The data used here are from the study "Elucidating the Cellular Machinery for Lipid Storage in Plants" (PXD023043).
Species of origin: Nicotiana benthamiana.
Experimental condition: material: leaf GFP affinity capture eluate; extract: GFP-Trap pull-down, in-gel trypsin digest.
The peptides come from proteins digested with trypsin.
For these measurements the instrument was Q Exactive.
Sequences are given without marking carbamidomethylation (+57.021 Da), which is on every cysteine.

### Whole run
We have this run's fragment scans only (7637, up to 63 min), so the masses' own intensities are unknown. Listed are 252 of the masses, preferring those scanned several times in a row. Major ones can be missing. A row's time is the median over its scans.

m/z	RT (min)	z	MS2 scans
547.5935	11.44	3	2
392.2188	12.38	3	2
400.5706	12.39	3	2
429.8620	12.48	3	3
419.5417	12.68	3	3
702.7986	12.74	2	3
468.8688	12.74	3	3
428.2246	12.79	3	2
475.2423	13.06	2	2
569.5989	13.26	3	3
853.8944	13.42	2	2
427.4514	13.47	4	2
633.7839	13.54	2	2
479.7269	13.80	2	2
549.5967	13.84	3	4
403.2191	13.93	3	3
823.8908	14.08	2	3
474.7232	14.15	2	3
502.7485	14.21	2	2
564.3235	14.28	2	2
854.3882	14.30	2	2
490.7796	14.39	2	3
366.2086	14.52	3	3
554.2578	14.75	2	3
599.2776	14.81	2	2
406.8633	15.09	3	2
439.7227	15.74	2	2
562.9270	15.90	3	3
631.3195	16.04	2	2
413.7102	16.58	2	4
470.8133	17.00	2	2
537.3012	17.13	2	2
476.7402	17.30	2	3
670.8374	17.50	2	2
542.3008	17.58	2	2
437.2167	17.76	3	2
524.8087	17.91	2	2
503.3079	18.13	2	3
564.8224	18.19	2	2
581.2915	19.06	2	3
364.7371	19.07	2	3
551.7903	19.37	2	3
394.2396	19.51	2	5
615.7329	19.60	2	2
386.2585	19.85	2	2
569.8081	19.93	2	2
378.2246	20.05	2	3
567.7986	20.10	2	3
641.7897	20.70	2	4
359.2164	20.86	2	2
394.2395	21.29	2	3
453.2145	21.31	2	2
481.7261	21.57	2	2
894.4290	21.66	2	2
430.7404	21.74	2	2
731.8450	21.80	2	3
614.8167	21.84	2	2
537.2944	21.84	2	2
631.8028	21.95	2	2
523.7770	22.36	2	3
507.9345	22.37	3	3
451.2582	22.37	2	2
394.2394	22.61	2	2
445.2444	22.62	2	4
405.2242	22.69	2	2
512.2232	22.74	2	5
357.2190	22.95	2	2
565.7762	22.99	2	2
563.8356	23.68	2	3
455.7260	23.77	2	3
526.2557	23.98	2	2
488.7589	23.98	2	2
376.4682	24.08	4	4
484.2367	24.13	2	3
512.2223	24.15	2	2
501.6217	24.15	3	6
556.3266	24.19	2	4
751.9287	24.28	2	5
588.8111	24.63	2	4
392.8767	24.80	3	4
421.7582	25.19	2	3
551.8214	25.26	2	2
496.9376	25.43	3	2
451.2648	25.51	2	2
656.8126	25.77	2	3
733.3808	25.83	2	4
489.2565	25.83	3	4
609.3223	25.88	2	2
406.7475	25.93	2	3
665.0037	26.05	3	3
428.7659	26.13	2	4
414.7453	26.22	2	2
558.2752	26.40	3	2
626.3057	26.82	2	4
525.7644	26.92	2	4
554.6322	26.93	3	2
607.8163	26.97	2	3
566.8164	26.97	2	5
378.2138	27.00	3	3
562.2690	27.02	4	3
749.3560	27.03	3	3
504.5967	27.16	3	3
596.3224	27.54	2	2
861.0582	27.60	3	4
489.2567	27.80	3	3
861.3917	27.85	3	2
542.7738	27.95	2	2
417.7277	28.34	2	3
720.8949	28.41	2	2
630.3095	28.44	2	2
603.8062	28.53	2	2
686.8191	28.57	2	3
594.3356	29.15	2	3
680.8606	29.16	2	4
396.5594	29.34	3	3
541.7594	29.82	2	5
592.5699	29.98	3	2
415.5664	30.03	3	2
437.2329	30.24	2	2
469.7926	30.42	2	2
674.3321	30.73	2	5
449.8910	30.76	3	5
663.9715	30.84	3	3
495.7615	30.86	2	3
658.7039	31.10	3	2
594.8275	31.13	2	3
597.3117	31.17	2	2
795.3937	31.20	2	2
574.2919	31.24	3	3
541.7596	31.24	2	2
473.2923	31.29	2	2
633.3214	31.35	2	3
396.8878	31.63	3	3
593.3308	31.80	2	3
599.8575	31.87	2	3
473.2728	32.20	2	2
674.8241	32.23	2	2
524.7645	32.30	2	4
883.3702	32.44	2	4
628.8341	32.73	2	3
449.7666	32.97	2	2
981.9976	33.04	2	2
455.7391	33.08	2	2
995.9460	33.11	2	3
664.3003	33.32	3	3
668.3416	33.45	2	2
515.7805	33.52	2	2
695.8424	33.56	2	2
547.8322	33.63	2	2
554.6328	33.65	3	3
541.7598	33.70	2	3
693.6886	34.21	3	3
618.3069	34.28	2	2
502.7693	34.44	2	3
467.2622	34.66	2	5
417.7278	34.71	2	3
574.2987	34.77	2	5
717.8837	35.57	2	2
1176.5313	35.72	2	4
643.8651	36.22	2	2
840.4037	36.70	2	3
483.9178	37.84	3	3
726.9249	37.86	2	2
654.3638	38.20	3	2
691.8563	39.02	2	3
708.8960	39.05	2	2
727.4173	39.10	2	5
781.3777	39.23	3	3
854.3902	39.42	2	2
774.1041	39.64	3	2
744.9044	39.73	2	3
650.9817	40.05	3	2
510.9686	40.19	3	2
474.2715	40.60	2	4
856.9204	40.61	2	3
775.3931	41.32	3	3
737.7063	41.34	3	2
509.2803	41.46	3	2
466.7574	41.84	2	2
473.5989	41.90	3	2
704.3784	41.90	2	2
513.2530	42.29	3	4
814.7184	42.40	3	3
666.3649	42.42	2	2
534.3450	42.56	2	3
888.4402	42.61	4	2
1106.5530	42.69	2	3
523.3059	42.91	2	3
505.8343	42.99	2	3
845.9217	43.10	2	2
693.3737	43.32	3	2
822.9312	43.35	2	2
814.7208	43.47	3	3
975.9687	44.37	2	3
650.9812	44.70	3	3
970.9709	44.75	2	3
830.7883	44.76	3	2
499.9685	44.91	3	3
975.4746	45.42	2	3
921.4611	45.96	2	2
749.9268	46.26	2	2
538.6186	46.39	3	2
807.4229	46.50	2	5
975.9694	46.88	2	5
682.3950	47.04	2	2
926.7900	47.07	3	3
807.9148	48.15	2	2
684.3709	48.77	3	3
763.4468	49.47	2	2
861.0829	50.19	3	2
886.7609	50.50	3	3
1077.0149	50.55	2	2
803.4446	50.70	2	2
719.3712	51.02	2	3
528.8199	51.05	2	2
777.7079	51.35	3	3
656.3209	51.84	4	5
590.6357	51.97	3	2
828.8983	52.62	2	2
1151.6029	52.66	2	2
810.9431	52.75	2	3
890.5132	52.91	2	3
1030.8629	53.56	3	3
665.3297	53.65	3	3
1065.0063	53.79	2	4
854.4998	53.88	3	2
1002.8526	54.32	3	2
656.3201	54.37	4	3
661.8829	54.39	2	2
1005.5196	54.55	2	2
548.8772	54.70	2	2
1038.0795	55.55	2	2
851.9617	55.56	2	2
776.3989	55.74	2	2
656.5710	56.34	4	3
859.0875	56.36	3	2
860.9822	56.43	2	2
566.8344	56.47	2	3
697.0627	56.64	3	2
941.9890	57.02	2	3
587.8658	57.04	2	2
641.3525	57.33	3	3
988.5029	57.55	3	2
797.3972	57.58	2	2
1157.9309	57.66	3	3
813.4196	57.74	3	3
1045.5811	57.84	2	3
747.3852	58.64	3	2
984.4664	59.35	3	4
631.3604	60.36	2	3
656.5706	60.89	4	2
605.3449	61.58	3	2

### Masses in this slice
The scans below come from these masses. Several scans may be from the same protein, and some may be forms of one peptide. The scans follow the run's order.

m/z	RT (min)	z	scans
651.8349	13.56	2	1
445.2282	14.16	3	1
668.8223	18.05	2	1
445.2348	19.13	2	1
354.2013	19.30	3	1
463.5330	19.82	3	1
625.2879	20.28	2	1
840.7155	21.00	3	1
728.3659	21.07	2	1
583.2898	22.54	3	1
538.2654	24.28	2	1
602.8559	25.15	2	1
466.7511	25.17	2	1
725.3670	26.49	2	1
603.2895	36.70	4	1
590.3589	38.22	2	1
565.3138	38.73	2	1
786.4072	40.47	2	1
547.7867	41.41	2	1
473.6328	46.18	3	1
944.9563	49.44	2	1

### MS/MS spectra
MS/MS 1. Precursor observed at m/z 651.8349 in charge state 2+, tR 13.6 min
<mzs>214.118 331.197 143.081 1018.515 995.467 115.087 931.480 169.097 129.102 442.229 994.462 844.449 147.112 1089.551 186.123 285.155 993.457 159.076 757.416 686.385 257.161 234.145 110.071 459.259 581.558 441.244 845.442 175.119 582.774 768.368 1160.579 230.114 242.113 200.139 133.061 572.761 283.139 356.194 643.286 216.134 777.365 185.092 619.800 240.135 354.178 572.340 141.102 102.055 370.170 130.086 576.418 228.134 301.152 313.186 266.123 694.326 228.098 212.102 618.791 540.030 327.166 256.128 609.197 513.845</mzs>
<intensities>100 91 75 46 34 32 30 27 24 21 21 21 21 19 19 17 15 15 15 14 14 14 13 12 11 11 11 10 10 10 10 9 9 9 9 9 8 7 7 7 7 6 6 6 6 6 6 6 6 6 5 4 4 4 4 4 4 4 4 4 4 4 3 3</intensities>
Peak labels:
147.112	y1 +K
234.145	y2 +S
331.197	y3 +P
459.259	y4 +Q
572.340	y5 +I
686.385	y6 +N
757.416	y7 +A
844.449	y8 +S
931.480	y9 +S
1018.515	y10 +S
1089.551	y11 +A
1160.579	y12 +A
143.081	b2 +AA
214.118	b3 +A
285.155	b4 +A
129.102	y1-H2O
130.086	y1-NH3
216.134	y2-H2O
313.186	y3-H2O
441.244	y4-H2O
442.229	y4-NH3
354.178	b5-H2O
115.087	a2
186.123	a3
257.161	a4
159.076	int. AS
185.092	int. PS
200.139	int. NI-CO
212.102	int. AAS-H2O
228.134	int. NI
230.114	int. AAS
301.152	int. AAAS
356.194	int. NIQ
Top hit: AAAASSSANIQPSK - very high, 99%
From: Deacetylvindoline O-acetyltransferase-like (LOC104210651, A0A1U7UUL9, Nicotiana sylvestris)

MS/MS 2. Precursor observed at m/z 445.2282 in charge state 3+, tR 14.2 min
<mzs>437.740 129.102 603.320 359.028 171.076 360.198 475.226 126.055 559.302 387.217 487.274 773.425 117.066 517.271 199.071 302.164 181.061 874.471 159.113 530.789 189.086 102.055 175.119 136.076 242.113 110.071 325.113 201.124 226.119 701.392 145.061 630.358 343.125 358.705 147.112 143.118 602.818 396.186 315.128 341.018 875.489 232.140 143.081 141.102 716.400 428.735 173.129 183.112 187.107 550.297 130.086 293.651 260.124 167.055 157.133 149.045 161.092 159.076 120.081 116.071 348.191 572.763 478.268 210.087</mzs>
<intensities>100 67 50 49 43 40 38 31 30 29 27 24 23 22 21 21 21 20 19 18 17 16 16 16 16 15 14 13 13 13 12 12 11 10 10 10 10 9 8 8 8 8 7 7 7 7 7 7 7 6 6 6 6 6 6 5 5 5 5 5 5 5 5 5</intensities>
Peak labels:
175.119	y1 +R
232.140	y2 +G
360.198	y3 +Q
475.226	y4 +D
603.320	y5 +K
302.164	y5 2+
716.400	y6 +I
358.705	y6 2+
773.425	y7 +G
387.217	y7 2+
874.471	y8 +T
437.740	y8 2+
487.274	y9 2+ +V
530.789	y10 2+ +S
559.302	y11 2+ +G
602.818	y12 2+ +S
293.651	y5-NH3 2+
428.735	y8-H2O 2+
478.268	y9-H2O 2+
550.297	y11-H2O 2+
199.071	b2-H2O
343.125	b4-H2O
102.055	a1
189.086	a2
117.066	int. SG-CO
145.061	int. SG
159.076	int. TG
159.113	int. SV-CO
173.129	int. VT-CO
183.112	int. VT-H2O
187.107	int. SV
201.124	int. VT
Top hit: ESGSVTGIKDQGR - very high, 99%
From: Phytophthora-inhibited protease 1-like protein (PIP1, C9DFC0, Nicotiana benthamiana)

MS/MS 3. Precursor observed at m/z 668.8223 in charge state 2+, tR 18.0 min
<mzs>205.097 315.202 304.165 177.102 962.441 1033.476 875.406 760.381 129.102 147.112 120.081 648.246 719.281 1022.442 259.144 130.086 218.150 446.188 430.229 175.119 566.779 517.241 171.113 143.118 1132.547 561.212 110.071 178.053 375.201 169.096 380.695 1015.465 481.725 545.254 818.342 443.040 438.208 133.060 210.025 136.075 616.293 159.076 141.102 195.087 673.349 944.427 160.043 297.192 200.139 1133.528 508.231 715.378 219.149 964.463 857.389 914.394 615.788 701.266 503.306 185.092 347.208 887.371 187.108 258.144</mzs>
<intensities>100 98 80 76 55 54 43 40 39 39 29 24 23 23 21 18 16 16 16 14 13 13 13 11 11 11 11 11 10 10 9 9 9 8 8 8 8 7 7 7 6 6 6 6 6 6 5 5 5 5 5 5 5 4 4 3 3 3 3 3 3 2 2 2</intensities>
Peak labels: none made
Top hit: no confident match

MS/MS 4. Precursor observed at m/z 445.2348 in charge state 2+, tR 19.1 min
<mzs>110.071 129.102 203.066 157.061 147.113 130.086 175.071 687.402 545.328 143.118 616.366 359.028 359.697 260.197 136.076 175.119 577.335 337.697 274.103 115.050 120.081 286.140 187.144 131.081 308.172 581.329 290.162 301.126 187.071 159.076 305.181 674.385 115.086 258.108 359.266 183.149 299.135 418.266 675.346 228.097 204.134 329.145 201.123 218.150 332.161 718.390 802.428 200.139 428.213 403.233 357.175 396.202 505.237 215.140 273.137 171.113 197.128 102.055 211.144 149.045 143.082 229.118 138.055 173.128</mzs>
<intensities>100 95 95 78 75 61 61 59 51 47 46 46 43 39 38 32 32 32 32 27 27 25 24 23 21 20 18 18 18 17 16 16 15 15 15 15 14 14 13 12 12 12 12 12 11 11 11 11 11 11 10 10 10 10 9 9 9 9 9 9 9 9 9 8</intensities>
Peak labels:
147.113	y1 +K
260.197	y2 +L
359.266	y3 +V
545.328	y5 +GE
616.366	y6 +A
687.402	y7 +A
802.428	y8 +D
203.066	b2 +SD
274.103	b3 +A
129.102	y1-H2O
130.086	y1-NH3
175.071	a2
258.108	int. DAA
286.140	int. GEV
329.145	int. AAGE
357.175	int. AGEV
102.055	imm E
Top hit: SDAAGEVLK - very high, 99%
From: Uncharacterized protein LOC104234041 isoform X1 (LOC104234041, A0A1U7XH83, Nicotiana sylvestris)

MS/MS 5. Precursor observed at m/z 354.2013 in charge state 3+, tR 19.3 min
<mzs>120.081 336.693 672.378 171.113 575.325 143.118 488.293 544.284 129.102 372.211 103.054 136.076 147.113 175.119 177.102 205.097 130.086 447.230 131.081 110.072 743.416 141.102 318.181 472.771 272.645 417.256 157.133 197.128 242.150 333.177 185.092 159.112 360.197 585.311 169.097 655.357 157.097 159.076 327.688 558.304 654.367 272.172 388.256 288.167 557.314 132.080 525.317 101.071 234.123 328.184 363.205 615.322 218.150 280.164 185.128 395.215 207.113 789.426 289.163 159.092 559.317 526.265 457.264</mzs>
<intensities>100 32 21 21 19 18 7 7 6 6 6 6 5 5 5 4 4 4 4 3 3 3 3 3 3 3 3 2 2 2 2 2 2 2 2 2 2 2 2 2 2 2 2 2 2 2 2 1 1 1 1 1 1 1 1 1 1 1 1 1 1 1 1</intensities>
Peak labels:
147.113	y1 +K
417.256	y3 +NR
488.293	y4 +A
575.325	y5 +S
288.167	y5 2+
672.378	y6 +P
336.693	y6 2+
743.416	y7 +A
372.211	y7 2+
457.264	y9 2+ +GL
205.097	b2 +FG
318.181	b3 +L
129.102	y1-H2O
130.086	y1-NH3
557.314	y5-H2O
558.304	y5-NH3
654.367	y6-H2O
655.357	y6-NH3
327.688	y6-H2O 2+
363.205	y7-H2O 2+
177.102	a2
131.081	int. SA-CO
141.102	int. AP-CO
143.118	int. GL-CO
157.097	int. PS-CO
157.133	int. LA-CO
159.076	int. SA
169.097	int. AP
171.113	int. GL
185.092	int. PS
185.128	int. LA
242.150	int. GLA
120.081	imm F
Top hit: FGLAPSANRK - very high, 99%
From: Photosystem I reaction center subunit psaK, chloroplastic (Q5EEQ1, Nicotiana benthamiana)

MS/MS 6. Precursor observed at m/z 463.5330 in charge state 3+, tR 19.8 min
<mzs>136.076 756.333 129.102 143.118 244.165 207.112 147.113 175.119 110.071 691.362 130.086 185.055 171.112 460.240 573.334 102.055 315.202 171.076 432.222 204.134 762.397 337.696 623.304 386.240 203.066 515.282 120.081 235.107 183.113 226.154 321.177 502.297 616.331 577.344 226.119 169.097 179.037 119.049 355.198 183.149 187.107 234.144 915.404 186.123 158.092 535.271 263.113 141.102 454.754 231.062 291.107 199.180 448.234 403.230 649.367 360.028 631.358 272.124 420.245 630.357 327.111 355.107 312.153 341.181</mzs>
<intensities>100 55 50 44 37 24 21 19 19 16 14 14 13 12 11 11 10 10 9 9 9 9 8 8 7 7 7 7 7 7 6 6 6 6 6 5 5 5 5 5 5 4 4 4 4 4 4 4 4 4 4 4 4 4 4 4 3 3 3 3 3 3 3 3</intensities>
Peak labels:
147.113	y1 +K
244.165	y2 +P
187.107	y3 2+ +E
460.240	y4 +S
623.304	y5 +Y
312.153	y5 2+
915.404	y7 +YE
231.062	b2 +DD
129.102	y1-H2O
130.086	y1-NH3
226.154	y2-H2O
355.198	y3-H2O
203.066	a2
102.055	imm E
136.076	imm Y
Top hit: DDDKYEYSEPK - very high, 99%
From: Heat shock protein 81-1-like (LOC104218452, A0A1U7VZ16, Nicotiana sylvestris)

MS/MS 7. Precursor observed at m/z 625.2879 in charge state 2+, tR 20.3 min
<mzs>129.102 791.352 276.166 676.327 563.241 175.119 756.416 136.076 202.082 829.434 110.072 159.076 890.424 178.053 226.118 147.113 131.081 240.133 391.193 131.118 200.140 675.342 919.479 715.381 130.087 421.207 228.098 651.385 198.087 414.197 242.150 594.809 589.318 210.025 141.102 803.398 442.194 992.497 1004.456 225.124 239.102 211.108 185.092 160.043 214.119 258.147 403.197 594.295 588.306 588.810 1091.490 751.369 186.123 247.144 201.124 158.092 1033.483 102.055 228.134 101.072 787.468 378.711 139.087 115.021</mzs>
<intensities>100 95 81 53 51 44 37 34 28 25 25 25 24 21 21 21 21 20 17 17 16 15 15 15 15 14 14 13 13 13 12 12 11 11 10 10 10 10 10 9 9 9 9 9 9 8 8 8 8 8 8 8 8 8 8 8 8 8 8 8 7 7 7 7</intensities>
Peak labels:
175.119	y1 +R
276.166	y2 +T
391.193	y3 +D
563.241	y5 +GD
676.327	y6 +L
791.352	y7 +D
890.424	y8 +V
1004.456	y9 +N
1091.490	y10 +S
159.076	b2 +GT
158.092	y1-NH3
228.098	b3-H2O
442.194	b5-NH3
131.081	a2
Top hit: GTSNVDLGDDTR - very high, 99%
From: Probable alanine--tRNA ligase, chloroplastic (LOC104219178, A0A1U7W1I3, Nicotiana sylvestris)

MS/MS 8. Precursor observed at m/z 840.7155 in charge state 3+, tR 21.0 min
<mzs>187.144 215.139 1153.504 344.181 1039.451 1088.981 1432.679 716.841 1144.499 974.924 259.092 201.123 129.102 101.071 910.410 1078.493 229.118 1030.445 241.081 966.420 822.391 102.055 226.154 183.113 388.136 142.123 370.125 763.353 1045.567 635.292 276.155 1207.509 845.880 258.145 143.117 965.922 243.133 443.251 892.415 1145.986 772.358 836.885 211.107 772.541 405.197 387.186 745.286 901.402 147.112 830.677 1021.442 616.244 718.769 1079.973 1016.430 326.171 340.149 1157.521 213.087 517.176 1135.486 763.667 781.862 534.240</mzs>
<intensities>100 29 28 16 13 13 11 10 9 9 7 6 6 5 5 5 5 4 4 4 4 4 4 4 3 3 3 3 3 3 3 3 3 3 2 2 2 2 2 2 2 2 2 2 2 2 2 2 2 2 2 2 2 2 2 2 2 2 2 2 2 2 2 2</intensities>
Peak labels:
147.112	y1 +K
276.155	y2 +E
405.197	y3 +E
534.240	y4 +E
635.292	y5 +T
892.415	y7 +EK
1078.493	y9 +GE
1432.679	y12 +PKE
716.841	y12 2+
845.880	y14 2+ +EE
910.410	y15 2+ +E
974.924	y16 2+ +E
1039.451	y17 2+ +E
1088.981	y18 2+ +V
1153.504	y19 2+ +E
215.139	b2 +TI
344.181	b3 +E
443.251	b4 +V
129.102	y1-H2O
258.145	y2-H2O
387.186	y3-H2O
772.358	y13-H2O 2+
836.885	y14-H2O 2+
901.402	y15-H2O 2+
965.922	y16-H2O 2+
966.420	y16-NH3 2+
1030.445	y17-H2O 2+
1079.973	y18-H2O 2+
1144.499	y19-H2O 2+
326.171	b3-H2O
187.144	a2
201.123	int. EV-CO
211.107	int. EV-H2O
226.154	int. PK
229.118	int. EV
241.081	int. EE-H2O
243.133	int. IE
259.092	int. EE
370.125	int. EEE-H2O
388.136	int. EEE
517.176	int. EEEE
102.055	imm E
Top hit: TIEVEEEEEPKEGEEKTEEEK - very high, 99%
From: Heat shock protein 81-1-like (LOC104218452, A0A1U7VZ16, Nicotiana sylvestris)

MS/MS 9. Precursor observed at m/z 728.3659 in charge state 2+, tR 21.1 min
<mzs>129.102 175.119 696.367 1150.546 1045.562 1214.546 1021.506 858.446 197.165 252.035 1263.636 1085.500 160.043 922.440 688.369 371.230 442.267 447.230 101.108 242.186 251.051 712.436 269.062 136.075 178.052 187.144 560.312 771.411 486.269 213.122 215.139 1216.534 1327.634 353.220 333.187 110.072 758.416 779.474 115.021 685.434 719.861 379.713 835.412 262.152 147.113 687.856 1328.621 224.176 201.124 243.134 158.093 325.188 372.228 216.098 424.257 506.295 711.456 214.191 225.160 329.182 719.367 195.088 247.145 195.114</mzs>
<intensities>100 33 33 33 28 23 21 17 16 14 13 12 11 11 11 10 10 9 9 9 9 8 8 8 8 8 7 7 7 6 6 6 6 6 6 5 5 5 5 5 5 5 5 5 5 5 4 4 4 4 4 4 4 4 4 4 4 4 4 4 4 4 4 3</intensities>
Peak labels:
175.119	y1 +R
262.152	y2 +S
333.187	y3 +A
447.230	y4 +N
560.312	y5 +L
688.369	y6 +Q
835.412	y7 +M(+15.99)
922.440	y8 +S
1085.500	y9 +Y
1214.546	y10 +E
1327.634	y11 +I
242.186	b2 +KI
371.230	b3 +E
158.093	y1-NH3
771.411	y7-CH4SO
858.446	y8-CH4SO
1021.506	y9-CH4SO
1150.546	y10-CH4SO
1263.636	y11-CH4SO
224.176	b2-H2O
225.160	b2-NH3
353.220	b3-H2O
101.108	a1
214.191	a2
696.367	precursor-CH4SO 2+
719.367	precursor-H2O 2+
719.861	precursor-NH3 2+
136.075	imm Y
Top hit: KIEYSM(+15.99)QLNASR - very high, 99%
From: V-type proton ATPase subunit E-like (LOC104223122, A0A1U7WEY3, Nicotiana sylvestris)

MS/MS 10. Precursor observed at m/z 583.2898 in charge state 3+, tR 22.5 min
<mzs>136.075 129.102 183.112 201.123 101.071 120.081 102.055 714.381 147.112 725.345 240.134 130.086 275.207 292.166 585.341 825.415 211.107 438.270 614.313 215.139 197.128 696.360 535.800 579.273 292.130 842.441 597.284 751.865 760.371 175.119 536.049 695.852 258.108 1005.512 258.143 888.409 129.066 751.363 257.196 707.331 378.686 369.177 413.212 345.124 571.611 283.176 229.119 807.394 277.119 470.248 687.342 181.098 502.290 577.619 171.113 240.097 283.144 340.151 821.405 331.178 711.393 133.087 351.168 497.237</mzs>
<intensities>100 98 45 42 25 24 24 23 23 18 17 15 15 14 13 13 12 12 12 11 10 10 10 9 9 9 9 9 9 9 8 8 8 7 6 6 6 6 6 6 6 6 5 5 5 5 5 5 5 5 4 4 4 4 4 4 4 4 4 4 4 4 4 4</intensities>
Peak labels:
147.112	y1 +K
275.207	y2 +K
438.270	y3 +Y
585.341	y4 +F
714.381	y5 +E
842.441	y6 +Q
1005.512	y7 +Y
695.852	y10 2+ +KEQ
760.371	y11 2+ +E
229.119	b2 +EV
129.102	y1-H2O
130.086	y1-NH3
257.196	y2-H2O
825.415	y6-NH3
413.212	y6-NH3 2+
687.342	y10-NH3 2+
751.363	y11-H2O 2+
751.865	y11-NH3 2+
211.107	b2-H2O
340.151	b3-H2O
597.284	b5-H2O
725.345	b6-H2O
888.409	b7-H2O
102.055	a1
201.123	a2
577.619	precursor-NH3 3+
240.097	int. EQ-H2O
240.134	int. EK-H2O
258.108	int. EQ
258.143	int. EK
277.119	int. EF
292.130	int. QY
292.166	int. YK
101.071	imm Q
120.081	imm F
136.075	imm Y
696.360	y10 2+ M+1
Top hit: EVEKEQYQEFYKK - very high, 99%
From: Heat shock protein 81-1-like (LOC104218452, A0A1U7VZ16, Nicotiana sylvestris)

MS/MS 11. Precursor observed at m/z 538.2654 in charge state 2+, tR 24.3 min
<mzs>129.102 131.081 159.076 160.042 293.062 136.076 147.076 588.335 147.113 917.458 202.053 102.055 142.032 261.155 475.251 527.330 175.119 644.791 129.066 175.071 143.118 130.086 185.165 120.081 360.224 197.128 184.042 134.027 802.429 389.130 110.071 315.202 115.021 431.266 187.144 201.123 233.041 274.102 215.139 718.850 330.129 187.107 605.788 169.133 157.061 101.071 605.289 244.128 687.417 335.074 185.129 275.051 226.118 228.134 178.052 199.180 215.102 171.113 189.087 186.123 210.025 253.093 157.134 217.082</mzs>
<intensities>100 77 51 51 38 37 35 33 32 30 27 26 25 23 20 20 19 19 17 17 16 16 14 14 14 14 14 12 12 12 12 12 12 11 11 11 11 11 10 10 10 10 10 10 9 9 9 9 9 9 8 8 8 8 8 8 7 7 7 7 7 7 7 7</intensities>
Peak labels:
147.113	y1 +K
261.155	y2 +N
360.224	y3 +V
475.251	y4 +D
588.335	y5 +I
802.429	y7 +DV
917.458	y8 +D
159.076	b2 +SA
274.102	b3 +D
389.130	b4 +D
129.102	y1-H2O
130.086	y1-NH3
244.128	y2-NH3
131.081	a2
330.129	int. DDV
Top hit: SADDVIDVNK - very high, 99%
From: Protein disulfide-isomerase (PDI1, A0A9E7VCC7, Nicotiana benthamiana)

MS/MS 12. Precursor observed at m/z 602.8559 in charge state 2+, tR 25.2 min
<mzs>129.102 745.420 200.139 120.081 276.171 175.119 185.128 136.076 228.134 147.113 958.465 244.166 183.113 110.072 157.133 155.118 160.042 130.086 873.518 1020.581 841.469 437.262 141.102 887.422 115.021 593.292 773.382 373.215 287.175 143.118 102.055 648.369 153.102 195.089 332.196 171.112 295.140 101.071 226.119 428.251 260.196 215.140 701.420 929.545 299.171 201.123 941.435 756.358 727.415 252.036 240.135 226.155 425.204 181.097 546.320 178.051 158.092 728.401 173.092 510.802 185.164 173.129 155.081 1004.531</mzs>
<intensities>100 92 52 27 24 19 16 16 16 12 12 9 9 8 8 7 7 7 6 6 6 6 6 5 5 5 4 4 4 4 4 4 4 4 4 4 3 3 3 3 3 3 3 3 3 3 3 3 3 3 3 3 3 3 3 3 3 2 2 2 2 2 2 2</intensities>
Peak labels:
175.119	y1 +R
648.369	y6
873.518	y8 +KP
437.262	y8 2+
1020.581	y9 +F
510.802	y9 2+
546.320	y10 2+ +A
185.128	b2 +IA
332.196	b3 +F
745.420	b7
373.215	b7 2+
158.092	y1-NH3
428.251	y8-H2O 2+
727.415	b7-H2O
728.401	b7-NH3
157.133	a2
120.081	imm F
Top hit: IAFKPTSTIAR - very high, 99%
From: Chorismate synthase (LOC104231760, A0A1U7WWY9, Nicotiana sylvestris)

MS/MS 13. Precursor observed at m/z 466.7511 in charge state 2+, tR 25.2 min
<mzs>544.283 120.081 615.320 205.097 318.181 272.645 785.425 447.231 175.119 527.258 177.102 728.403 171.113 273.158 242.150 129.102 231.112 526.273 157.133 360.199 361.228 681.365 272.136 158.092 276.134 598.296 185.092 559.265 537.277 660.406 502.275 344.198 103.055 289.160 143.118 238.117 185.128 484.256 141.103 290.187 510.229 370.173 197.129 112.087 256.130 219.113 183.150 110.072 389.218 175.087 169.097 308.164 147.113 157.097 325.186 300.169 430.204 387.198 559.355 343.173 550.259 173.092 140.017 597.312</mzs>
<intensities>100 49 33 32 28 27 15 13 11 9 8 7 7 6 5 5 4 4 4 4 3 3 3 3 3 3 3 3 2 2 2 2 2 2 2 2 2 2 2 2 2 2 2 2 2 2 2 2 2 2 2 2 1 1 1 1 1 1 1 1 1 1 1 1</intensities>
Relative to scan 5, the neutral mass is about 128.09 Da lighter. Recurring here: that scan's b2 and b3. Moved by the same mass, divided by the ion's charge: scan 5's y3 to 289.160 (y2 here), y4 to 360.199 (y3 here), y5 to 447.231 (y4 here), y6 to 544.283 (y5 here), y6 2+ to 272.645 (y5 2+ here).
Peak labels:
175.119	y1 +R
289.160	y2 +N
360.199	y3 +A
447.231	y4 +S
544.283	y5 +P
272.645	y5 2+
615.320	y6 +A
308.164	y6 2+
728.403	y7 +L
785.425	y8 +G
205.097	b2 +FG
318.181	b3 +L
389.218	b4 +A
158.092	y1-NH3
272.136	y2-NH3
343.173	y3-NH3
430.204	y4-NH3
526.273	y5-H2O
527.258	y5-NH3
597.312	y6-H2O
598.296	y6-NH3
300.169	b3-H2O
177.102	a2
290.187	a3
141.103	int. AP-CO
143.118	int. GL-CO
157.097	int. PS-CO
157.133	int. LA-CO
169.097	int. AP
171.113	int. GL
185.092	int. PS
185.128	int. LA
238.117	int. APS-H2O
242.150	int. GLA
256.130	int. APS
370.173	int. PSAN
112.087	imm R-NH3
120.081	imm F
Top hit: FGLAPSANR - very high, 99%
From: Photosystem I reaction center subunit psaK, chloroplastic (Q5EEQ1, Nicotiana benthamiana)

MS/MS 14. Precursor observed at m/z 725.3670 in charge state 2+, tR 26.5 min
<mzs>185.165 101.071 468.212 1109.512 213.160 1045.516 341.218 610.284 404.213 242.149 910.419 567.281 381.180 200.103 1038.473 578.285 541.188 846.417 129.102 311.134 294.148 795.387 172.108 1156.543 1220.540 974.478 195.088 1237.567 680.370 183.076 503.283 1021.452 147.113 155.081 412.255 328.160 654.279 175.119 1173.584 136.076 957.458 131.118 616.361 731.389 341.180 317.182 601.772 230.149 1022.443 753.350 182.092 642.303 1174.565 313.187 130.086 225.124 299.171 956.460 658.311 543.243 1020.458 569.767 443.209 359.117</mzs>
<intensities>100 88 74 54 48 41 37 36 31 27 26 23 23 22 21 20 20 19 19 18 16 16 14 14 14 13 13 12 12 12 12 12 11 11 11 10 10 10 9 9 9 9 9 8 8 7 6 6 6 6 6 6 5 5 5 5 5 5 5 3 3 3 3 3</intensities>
Peak labels:
147.113	y1 +K
294.148	y2 +M(+15.99)
381.180	y3 +S
468.212	y4 +S
567.281	y5 +V
680.370	y6 +L
795.387	y7 +D
910.419	y8 +D
1038.473	y9 +Q
1109.512	y10 +A
1237.567	y11 +Q
213.160	b2 +VL
341.218	b3 +Q
412.255	b4 +A
129.102	y1-H2O
130.086	y1-NH3
230.149	y2-CH4SO
317.182	y3-CH4SO
404.213	y4-CH4SO
503.283	y5-CH4SO
731.389	y7-CH4SO
846.417	y8-CH4SO
974.478	y9-CH4SO
1020.458	y9-H2O
1021.452	y9-NH3
1045.516	y10-CH4SO
1220.540	y11-NH3
610.284	y11-H2O 2+
185.165	a2
172.108	int. QA-CO
200.103	int. QA
242.149	int. LQ
313.187	int. LQA
328.160	int. QAQ
359.117	int. QDD
101.071	imm Q
Top hit: VLQAQDDLVSSM(+15.99)K - very high, 99%
From: a variant or close relative of V-type proton ATPase subunit E-like (LOC104223122, A0A1U7WEY3, Nicotiana sylvestris)

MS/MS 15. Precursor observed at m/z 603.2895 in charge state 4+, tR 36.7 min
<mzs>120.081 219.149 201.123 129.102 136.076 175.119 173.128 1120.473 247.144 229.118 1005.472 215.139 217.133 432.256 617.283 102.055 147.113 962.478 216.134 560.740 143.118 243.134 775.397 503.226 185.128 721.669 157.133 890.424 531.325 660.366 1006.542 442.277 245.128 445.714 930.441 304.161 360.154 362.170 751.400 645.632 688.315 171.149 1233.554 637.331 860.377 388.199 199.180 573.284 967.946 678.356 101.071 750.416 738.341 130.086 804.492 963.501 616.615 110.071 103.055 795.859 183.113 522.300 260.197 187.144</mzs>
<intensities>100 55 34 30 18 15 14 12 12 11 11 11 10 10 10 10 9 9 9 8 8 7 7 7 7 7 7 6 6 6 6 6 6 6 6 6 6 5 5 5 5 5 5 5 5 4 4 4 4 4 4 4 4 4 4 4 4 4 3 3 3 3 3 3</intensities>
Peak labels:
175.119	y1 +R
304.161	y2 +E
432.256	y3 +K
531.325	y4 +V
660.366	y5 +E
775.397	y6 +D
388.199	y6 2+
890.424	y7 +D
445.714	y7 2+
503.226	y8 2+ +D
1120.473	y9 +D
560.740	y9 2+
1233.554	y10 +L
617.283	y10 2+
738.341	y12 2+ +LE
795.859	y13 2+ +D
860.377	y14 2+ +E
616.615	y15 3+ +K
967.946	y16 2+ +S
645.632	y16 3+
721.669	y18 3+ +DI
247.144	b2 +FV
362.170	b3 +D
219.149	a2
173.128	int. IS-CO
183.113	int. IS-H2O
201.123	int. IS
215.139	int. LE-CO
216.134	int. SK
229.118	int. DI
243.134	int. LE
102.055	imm E
120.081	imm F
Top hit: FVDISKEDLELDDDDEVKER picked at isotope +1 - very high, 99%
From: Heat shock protein 81-1-like (LOC104218452, A0A1U7VZ16, Nicotiana sylvestris)

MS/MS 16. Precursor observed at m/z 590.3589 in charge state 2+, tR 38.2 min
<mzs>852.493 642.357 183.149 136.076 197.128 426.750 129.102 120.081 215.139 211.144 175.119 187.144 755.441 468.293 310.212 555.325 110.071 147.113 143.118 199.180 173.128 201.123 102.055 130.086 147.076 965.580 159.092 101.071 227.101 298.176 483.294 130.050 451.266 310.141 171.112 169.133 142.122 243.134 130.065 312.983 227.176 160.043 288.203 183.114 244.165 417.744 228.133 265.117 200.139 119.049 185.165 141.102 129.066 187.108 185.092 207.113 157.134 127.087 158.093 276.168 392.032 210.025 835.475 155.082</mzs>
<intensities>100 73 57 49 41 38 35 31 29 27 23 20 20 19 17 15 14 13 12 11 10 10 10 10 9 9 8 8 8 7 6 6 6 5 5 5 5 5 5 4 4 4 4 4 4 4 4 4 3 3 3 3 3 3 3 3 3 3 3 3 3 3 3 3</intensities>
Peak labels:
175.119	y1 +R
468.293	y4 +PPV
555.325	y5 +S
642.357	y6 +S
755.441	y7 +I
852.493	y8 +P
426.750	y8 2+
965.580	y9 +L
483.294	y9 2+
215.139	b2 +LT
158.093	y1-NH3
451.266	y4-NH3
835.475	y8-NH3
417.744	y8-H2O 2+
197.128	b2-H2O
310.212	b3-H2O
187.144	a2
173.128	int. IS-CO
183.114	int. IS-H2O
183.149	int. LP-CO
185.092	int. SP
201.123	int. IS
211.144	int. LP
298.176	int. PIS
Top hit: LTLPISSPPVR - very high, 99%
From: LOW QUALITY PROTEIN: UDP-glycosyltransferase 74F2-like (LOC104216726, A0A1U7VAT8, Nicotiana sylvestris)

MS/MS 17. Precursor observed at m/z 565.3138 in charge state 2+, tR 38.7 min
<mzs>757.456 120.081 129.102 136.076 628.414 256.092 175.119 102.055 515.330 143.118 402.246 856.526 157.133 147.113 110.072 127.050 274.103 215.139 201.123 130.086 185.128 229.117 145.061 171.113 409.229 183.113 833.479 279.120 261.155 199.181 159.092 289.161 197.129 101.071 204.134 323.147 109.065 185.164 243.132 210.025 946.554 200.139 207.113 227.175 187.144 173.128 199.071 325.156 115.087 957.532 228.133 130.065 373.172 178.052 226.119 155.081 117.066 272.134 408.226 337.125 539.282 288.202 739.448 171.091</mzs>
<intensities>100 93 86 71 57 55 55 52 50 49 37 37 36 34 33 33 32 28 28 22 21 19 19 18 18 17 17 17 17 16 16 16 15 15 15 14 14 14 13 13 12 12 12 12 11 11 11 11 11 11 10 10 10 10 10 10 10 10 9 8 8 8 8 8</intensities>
Peak labels:
175.119	y1 +R
289.161	y2 +N
402.246	y3 +L
515.330	y4 +L
628.414	y5 +I
757.456	y6 +E
856.526	y7 +V
145.061	b2 +GS
274.103	b3 +E
373.172	b4 +V
272.134	y2-NH3
739.448	y6-H2O
127.050	b2-H2O
256.092	b3-H2O
117.066	a2
102.055	imm E
Top hit: GSEVEILLNR - very high, 99%
From: Probable alanine--tRNA ligase, chloroplastic (LOC104219178, A0A1U7W1I3, Nicotiana sylvestris)

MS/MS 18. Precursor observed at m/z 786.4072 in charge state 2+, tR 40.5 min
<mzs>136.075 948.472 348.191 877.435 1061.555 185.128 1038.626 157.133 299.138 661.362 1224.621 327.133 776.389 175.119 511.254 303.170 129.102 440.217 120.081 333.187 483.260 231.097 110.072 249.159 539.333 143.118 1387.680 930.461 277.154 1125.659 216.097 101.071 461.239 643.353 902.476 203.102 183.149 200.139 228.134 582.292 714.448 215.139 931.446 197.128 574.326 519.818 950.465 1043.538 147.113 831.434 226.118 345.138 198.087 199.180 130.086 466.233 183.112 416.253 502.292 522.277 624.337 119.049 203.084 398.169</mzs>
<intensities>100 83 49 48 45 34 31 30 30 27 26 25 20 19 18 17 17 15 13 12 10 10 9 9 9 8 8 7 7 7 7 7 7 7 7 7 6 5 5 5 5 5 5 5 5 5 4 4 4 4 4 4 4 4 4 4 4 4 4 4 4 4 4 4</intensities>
Peak labels:
175.119	y1 +R
333.187	y3 +SA
574.326	y5 +LQ
661.362	y6 +S
776.389	y7 +D
877.435	y8 +T
948.472	y9 +A
1061.555	y10 +L
1224.621	y11 +Y
1387.680	y12 +Y
185.128	b2 +AI
348.191	b3 +Y
511.254	b4 +Y
624.337	b5 +L
643.353	y6-H2O
930.461	y9-H2O
931.446	y9-NH3
1043.538	y10-H2O
522.277	y10-H2O 2+
157.133	a2
483.260	a4
198.087	int. QS-H2O
216.097	int. QS
249.159	int. IY-CO
277.154	int. IY
299.138	int. YY-CO
327.133	int. YY
440.217	int. IYY
101.071	imm Q
136.075	imm Y
Top hit: AIYYLATDSLQSAR - very high, 99%
From: Heat shock protein 81-1-like (LOC104218452, A0A1U7VZ16, Nicotiana sylvestris)

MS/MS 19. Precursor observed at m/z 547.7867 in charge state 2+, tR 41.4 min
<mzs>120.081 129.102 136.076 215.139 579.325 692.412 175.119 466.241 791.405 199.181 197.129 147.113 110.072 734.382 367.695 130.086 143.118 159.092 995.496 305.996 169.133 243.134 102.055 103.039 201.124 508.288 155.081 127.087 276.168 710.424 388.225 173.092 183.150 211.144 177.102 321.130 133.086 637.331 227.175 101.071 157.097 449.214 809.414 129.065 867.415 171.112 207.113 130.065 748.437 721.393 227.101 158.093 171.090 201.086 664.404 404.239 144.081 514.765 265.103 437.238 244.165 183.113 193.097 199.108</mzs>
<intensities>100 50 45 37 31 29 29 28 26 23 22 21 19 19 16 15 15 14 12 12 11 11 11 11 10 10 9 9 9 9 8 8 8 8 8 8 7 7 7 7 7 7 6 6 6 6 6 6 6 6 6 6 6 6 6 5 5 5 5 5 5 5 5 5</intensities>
Peak labels:
175.119	y1 +R
508.288	y4 +SVF
637.331	y5 +E
734.382	y6 +P
367.695	y6 2+
791.405	y7 +G
995.496	y9 +GF
157.097	b2 +VG
158.093	y1-NH3
129.102	a2
276.168	a3
102.055	imm E
120.081	imm F
Top hit: VGFGPESVFR - very high, 99%
From: Dynamin-like protein ARC5 isoform X1 (LOC104246994, A0A1U7YPQ9, Nicotiana sylvestris)

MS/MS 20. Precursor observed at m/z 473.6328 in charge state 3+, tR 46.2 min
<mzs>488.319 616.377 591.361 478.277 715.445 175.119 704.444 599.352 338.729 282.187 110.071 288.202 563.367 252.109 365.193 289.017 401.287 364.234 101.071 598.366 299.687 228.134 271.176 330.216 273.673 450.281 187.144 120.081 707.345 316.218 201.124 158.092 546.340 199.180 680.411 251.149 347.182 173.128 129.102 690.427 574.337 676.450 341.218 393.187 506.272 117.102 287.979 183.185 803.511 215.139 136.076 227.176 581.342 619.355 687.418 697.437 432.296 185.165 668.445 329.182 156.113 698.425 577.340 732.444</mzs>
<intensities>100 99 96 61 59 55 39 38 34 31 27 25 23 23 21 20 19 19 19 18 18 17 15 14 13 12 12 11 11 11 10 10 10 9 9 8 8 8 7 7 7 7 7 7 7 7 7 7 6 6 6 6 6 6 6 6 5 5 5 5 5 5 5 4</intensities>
Peak labels:
175.119	y1 +R
288.202	y2 +L
401.287	y3 +L
488.319	y4 +S
616.377	y5 +Q
715.445	y6 +V
227.176	b2 +LL
364.234	b3 +H
478.277	b4 +N
591.361	b5 +L
704.444	b6 +I
803.511	b7 +V
158.092	y1-NH3
271.176	y2-NH3
598.366	y5-H2O
599.352	y5-NH3
299.687	y5-H2O 2+
697.437	y6-H2O
698.425	y6-NH3
574.337	b5-NH3
687.418	b6-NH3
199.180	a2
450.281	a4
563.367	a5
676.450	a6
173.128	int. SL-CO
201.124	int. SL
228.134	int. NL
251.149	int. LH
252.109	int. HN
329.182	int. QSL
341.218	int. NLI
365.193	int. LHN
101.071	imm Q
110.071	imm H
Top hit: LLHNLIVQSLLR - very high, 99%
From: V-type proton ATPase subunit E-like (LOC104223122, A0A1U7WEY3, Nicotiana sylvestris)

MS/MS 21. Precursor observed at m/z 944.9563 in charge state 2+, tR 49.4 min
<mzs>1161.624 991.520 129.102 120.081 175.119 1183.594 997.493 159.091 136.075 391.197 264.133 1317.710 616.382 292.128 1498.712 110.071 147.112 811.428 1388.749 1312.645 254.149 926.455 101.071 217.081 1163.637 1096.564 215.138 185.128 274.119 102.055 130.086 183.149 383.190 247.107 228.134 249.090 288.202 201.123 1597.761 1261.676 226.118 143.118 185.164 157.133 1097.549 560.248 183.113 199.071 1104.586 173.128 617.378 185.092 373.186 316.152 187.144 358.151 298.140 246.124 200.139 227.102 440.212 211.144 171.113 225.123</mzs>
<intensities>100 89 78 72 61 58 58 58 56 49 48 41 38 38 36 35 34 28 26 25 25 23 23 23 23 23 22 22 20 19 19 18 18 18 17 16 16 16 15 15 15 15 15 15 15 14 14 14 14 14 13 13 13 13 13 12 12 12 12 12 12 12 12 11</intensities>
Peak labels:
175.119	y1 +R
288.202	y2 +I
811.428	y7
926.455	y8 +D
997.493	y9 +A
1096.564	y10 +V
1183.594	y11 +S
1312.645	y12 +E
1498.712	y13 +W
292.128	b2 +QY
391.197	b3 +V
274.119	b2-H2O
373.186	b3-H2O
560.248	b4-NH3
101.071	a1
264.133	a2
298.140	int. ESV-H2O
316.152	int. ESV
102.055	imm E
136.075	imm Y
159.091	imm W
Top hit: QYVWESVADSSSYVIR - very high, 99%
From: Heat shock protein 81-1-like (LOC104218452, A0A1U7VZ16, Nicotiana sylvestris)

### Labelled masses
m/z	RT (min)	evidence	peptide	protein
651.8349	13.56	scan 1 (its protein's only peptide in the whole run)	AAAASSSANIQPSK	Deacetylvindoline O-acetyltransferase-like (A0A1U7UUL9) (rests on one peptide)
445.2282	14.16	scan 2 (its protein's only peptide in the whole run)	ESGSVTGIKDQGR	PIP1 (rests on one peptide)
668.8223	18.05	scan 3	unknown	-
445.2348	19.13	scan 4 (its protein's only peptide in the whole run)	SDAAGEVLK	Uncharacterized protein LOC104234041 isoform X1 (A0A1U7XH83) (rests on one peptide)
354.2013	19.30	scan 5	FGLAPSANRK	Photosystem I reaction center subunit psaK, chloroplastic (Q5EEQ1)
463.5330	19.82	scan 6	DDDKYEYSEPK	Heat shock protein 81-1-like (A0A1U7VZ16)
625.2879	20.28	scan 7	GTSNVDLGDDTR	Probable alanine--tRNA ligase, chloroplastic (A0A1U7W1I3)
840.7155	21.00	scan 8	TIEVEEEEEPKEGEEKTEEEK	Heat shock protein 81-1-like (A0A1U7VZ16)
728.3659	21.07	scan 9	KIEYSM(+15.99)QLNASR	V-type proton ATPase subunit E-like (A0A1U7WEY3)
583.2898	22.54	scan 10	EVEKEQYQEFYKK	Heat shock protein 81-1-like (A0A1U7VZ16)
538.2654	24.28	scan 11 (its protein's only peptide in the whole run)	SADDVIDVNK	PDI1 (rests on one peptide)
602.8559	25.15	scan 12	IAFKPTSTIAR	Chorismate synthase (A0A1U7WWY9)
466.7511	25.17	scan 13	FGLAPSANR	Photosystem I reaction center subunit psaK, chloroplastic (Q5EEQ1)
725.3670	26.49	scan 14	VLQAQDDLVSSM(+15.99)K	a variant or close relative of V-type proton ATPase subunit E-like (A0A1U7WEY3)
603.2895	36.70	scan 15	FVDISKEDLELDDDDEVKER picked at isotope +1	Heat shock protein 81-1-like (A0A1U7VZ16)
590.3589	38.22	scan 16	LTLPISSPPVR	LOW QUALITY PROTEIN: UDP-glycosyltransferase 74F2-like (A0A1U7VAT8)
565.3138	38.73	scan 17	GSEVEILLNR	Probable alanine--tRNA ligase, chloroplastic (A0A1U7W1I3)
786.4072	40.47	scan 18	AIYYLATDSLQSAR	Heat shock protein 81-1-like (A0A1U7VZ16)
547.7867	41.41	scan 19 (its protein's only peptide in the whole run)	VGFGPESVFR	Dynamin-like protein ARC5 isoform X1 (A0A1U7YPQ9) (rests on one peptide)
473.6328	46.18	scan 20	LLHNLIVQSLLR	V-type proton ATPase subunit E-like (A0A1U7WEY3)
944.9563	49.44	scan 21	QYVWESVADSSSYVIR	Heat shock protein 81-1-like (A0A1U7VZ16)

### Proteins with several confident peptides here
- Scans 5 and 13: 2 peptides of Photosystem I reaction center subunit psaK, chloroplastic (Q5EEQ1, Nicotiana benthamiana). These scans cover residues 70-79 of its 130 residues.
- Scans 6, 8, 10, 15, 18 and 21: 6 peptides of Heat shock protein 81-1-like (LOC104218452, A0A1U7VZ16, Nicotiana sylvestris). These scans cover residues 232-247, 268-278, 304-324, 354-366, 545-558 and 596-615 of its 798 residues.
- Scans 7 and 17: 2 peptides of Probable alanine--tRNA ligase, chloroplastic (LOC104219178, A0A1U7W1I3, Nicotiana sylvestris). These scans cover residues 272-283 and 587-596 of its 991 residues.
- Scans 9, 14 and 20: 3 peptides of V-type proton ATPase subunit E-like (LOC104223122, A0A1U7WEY3, Nicotiana sylvestris) or of its close relatives.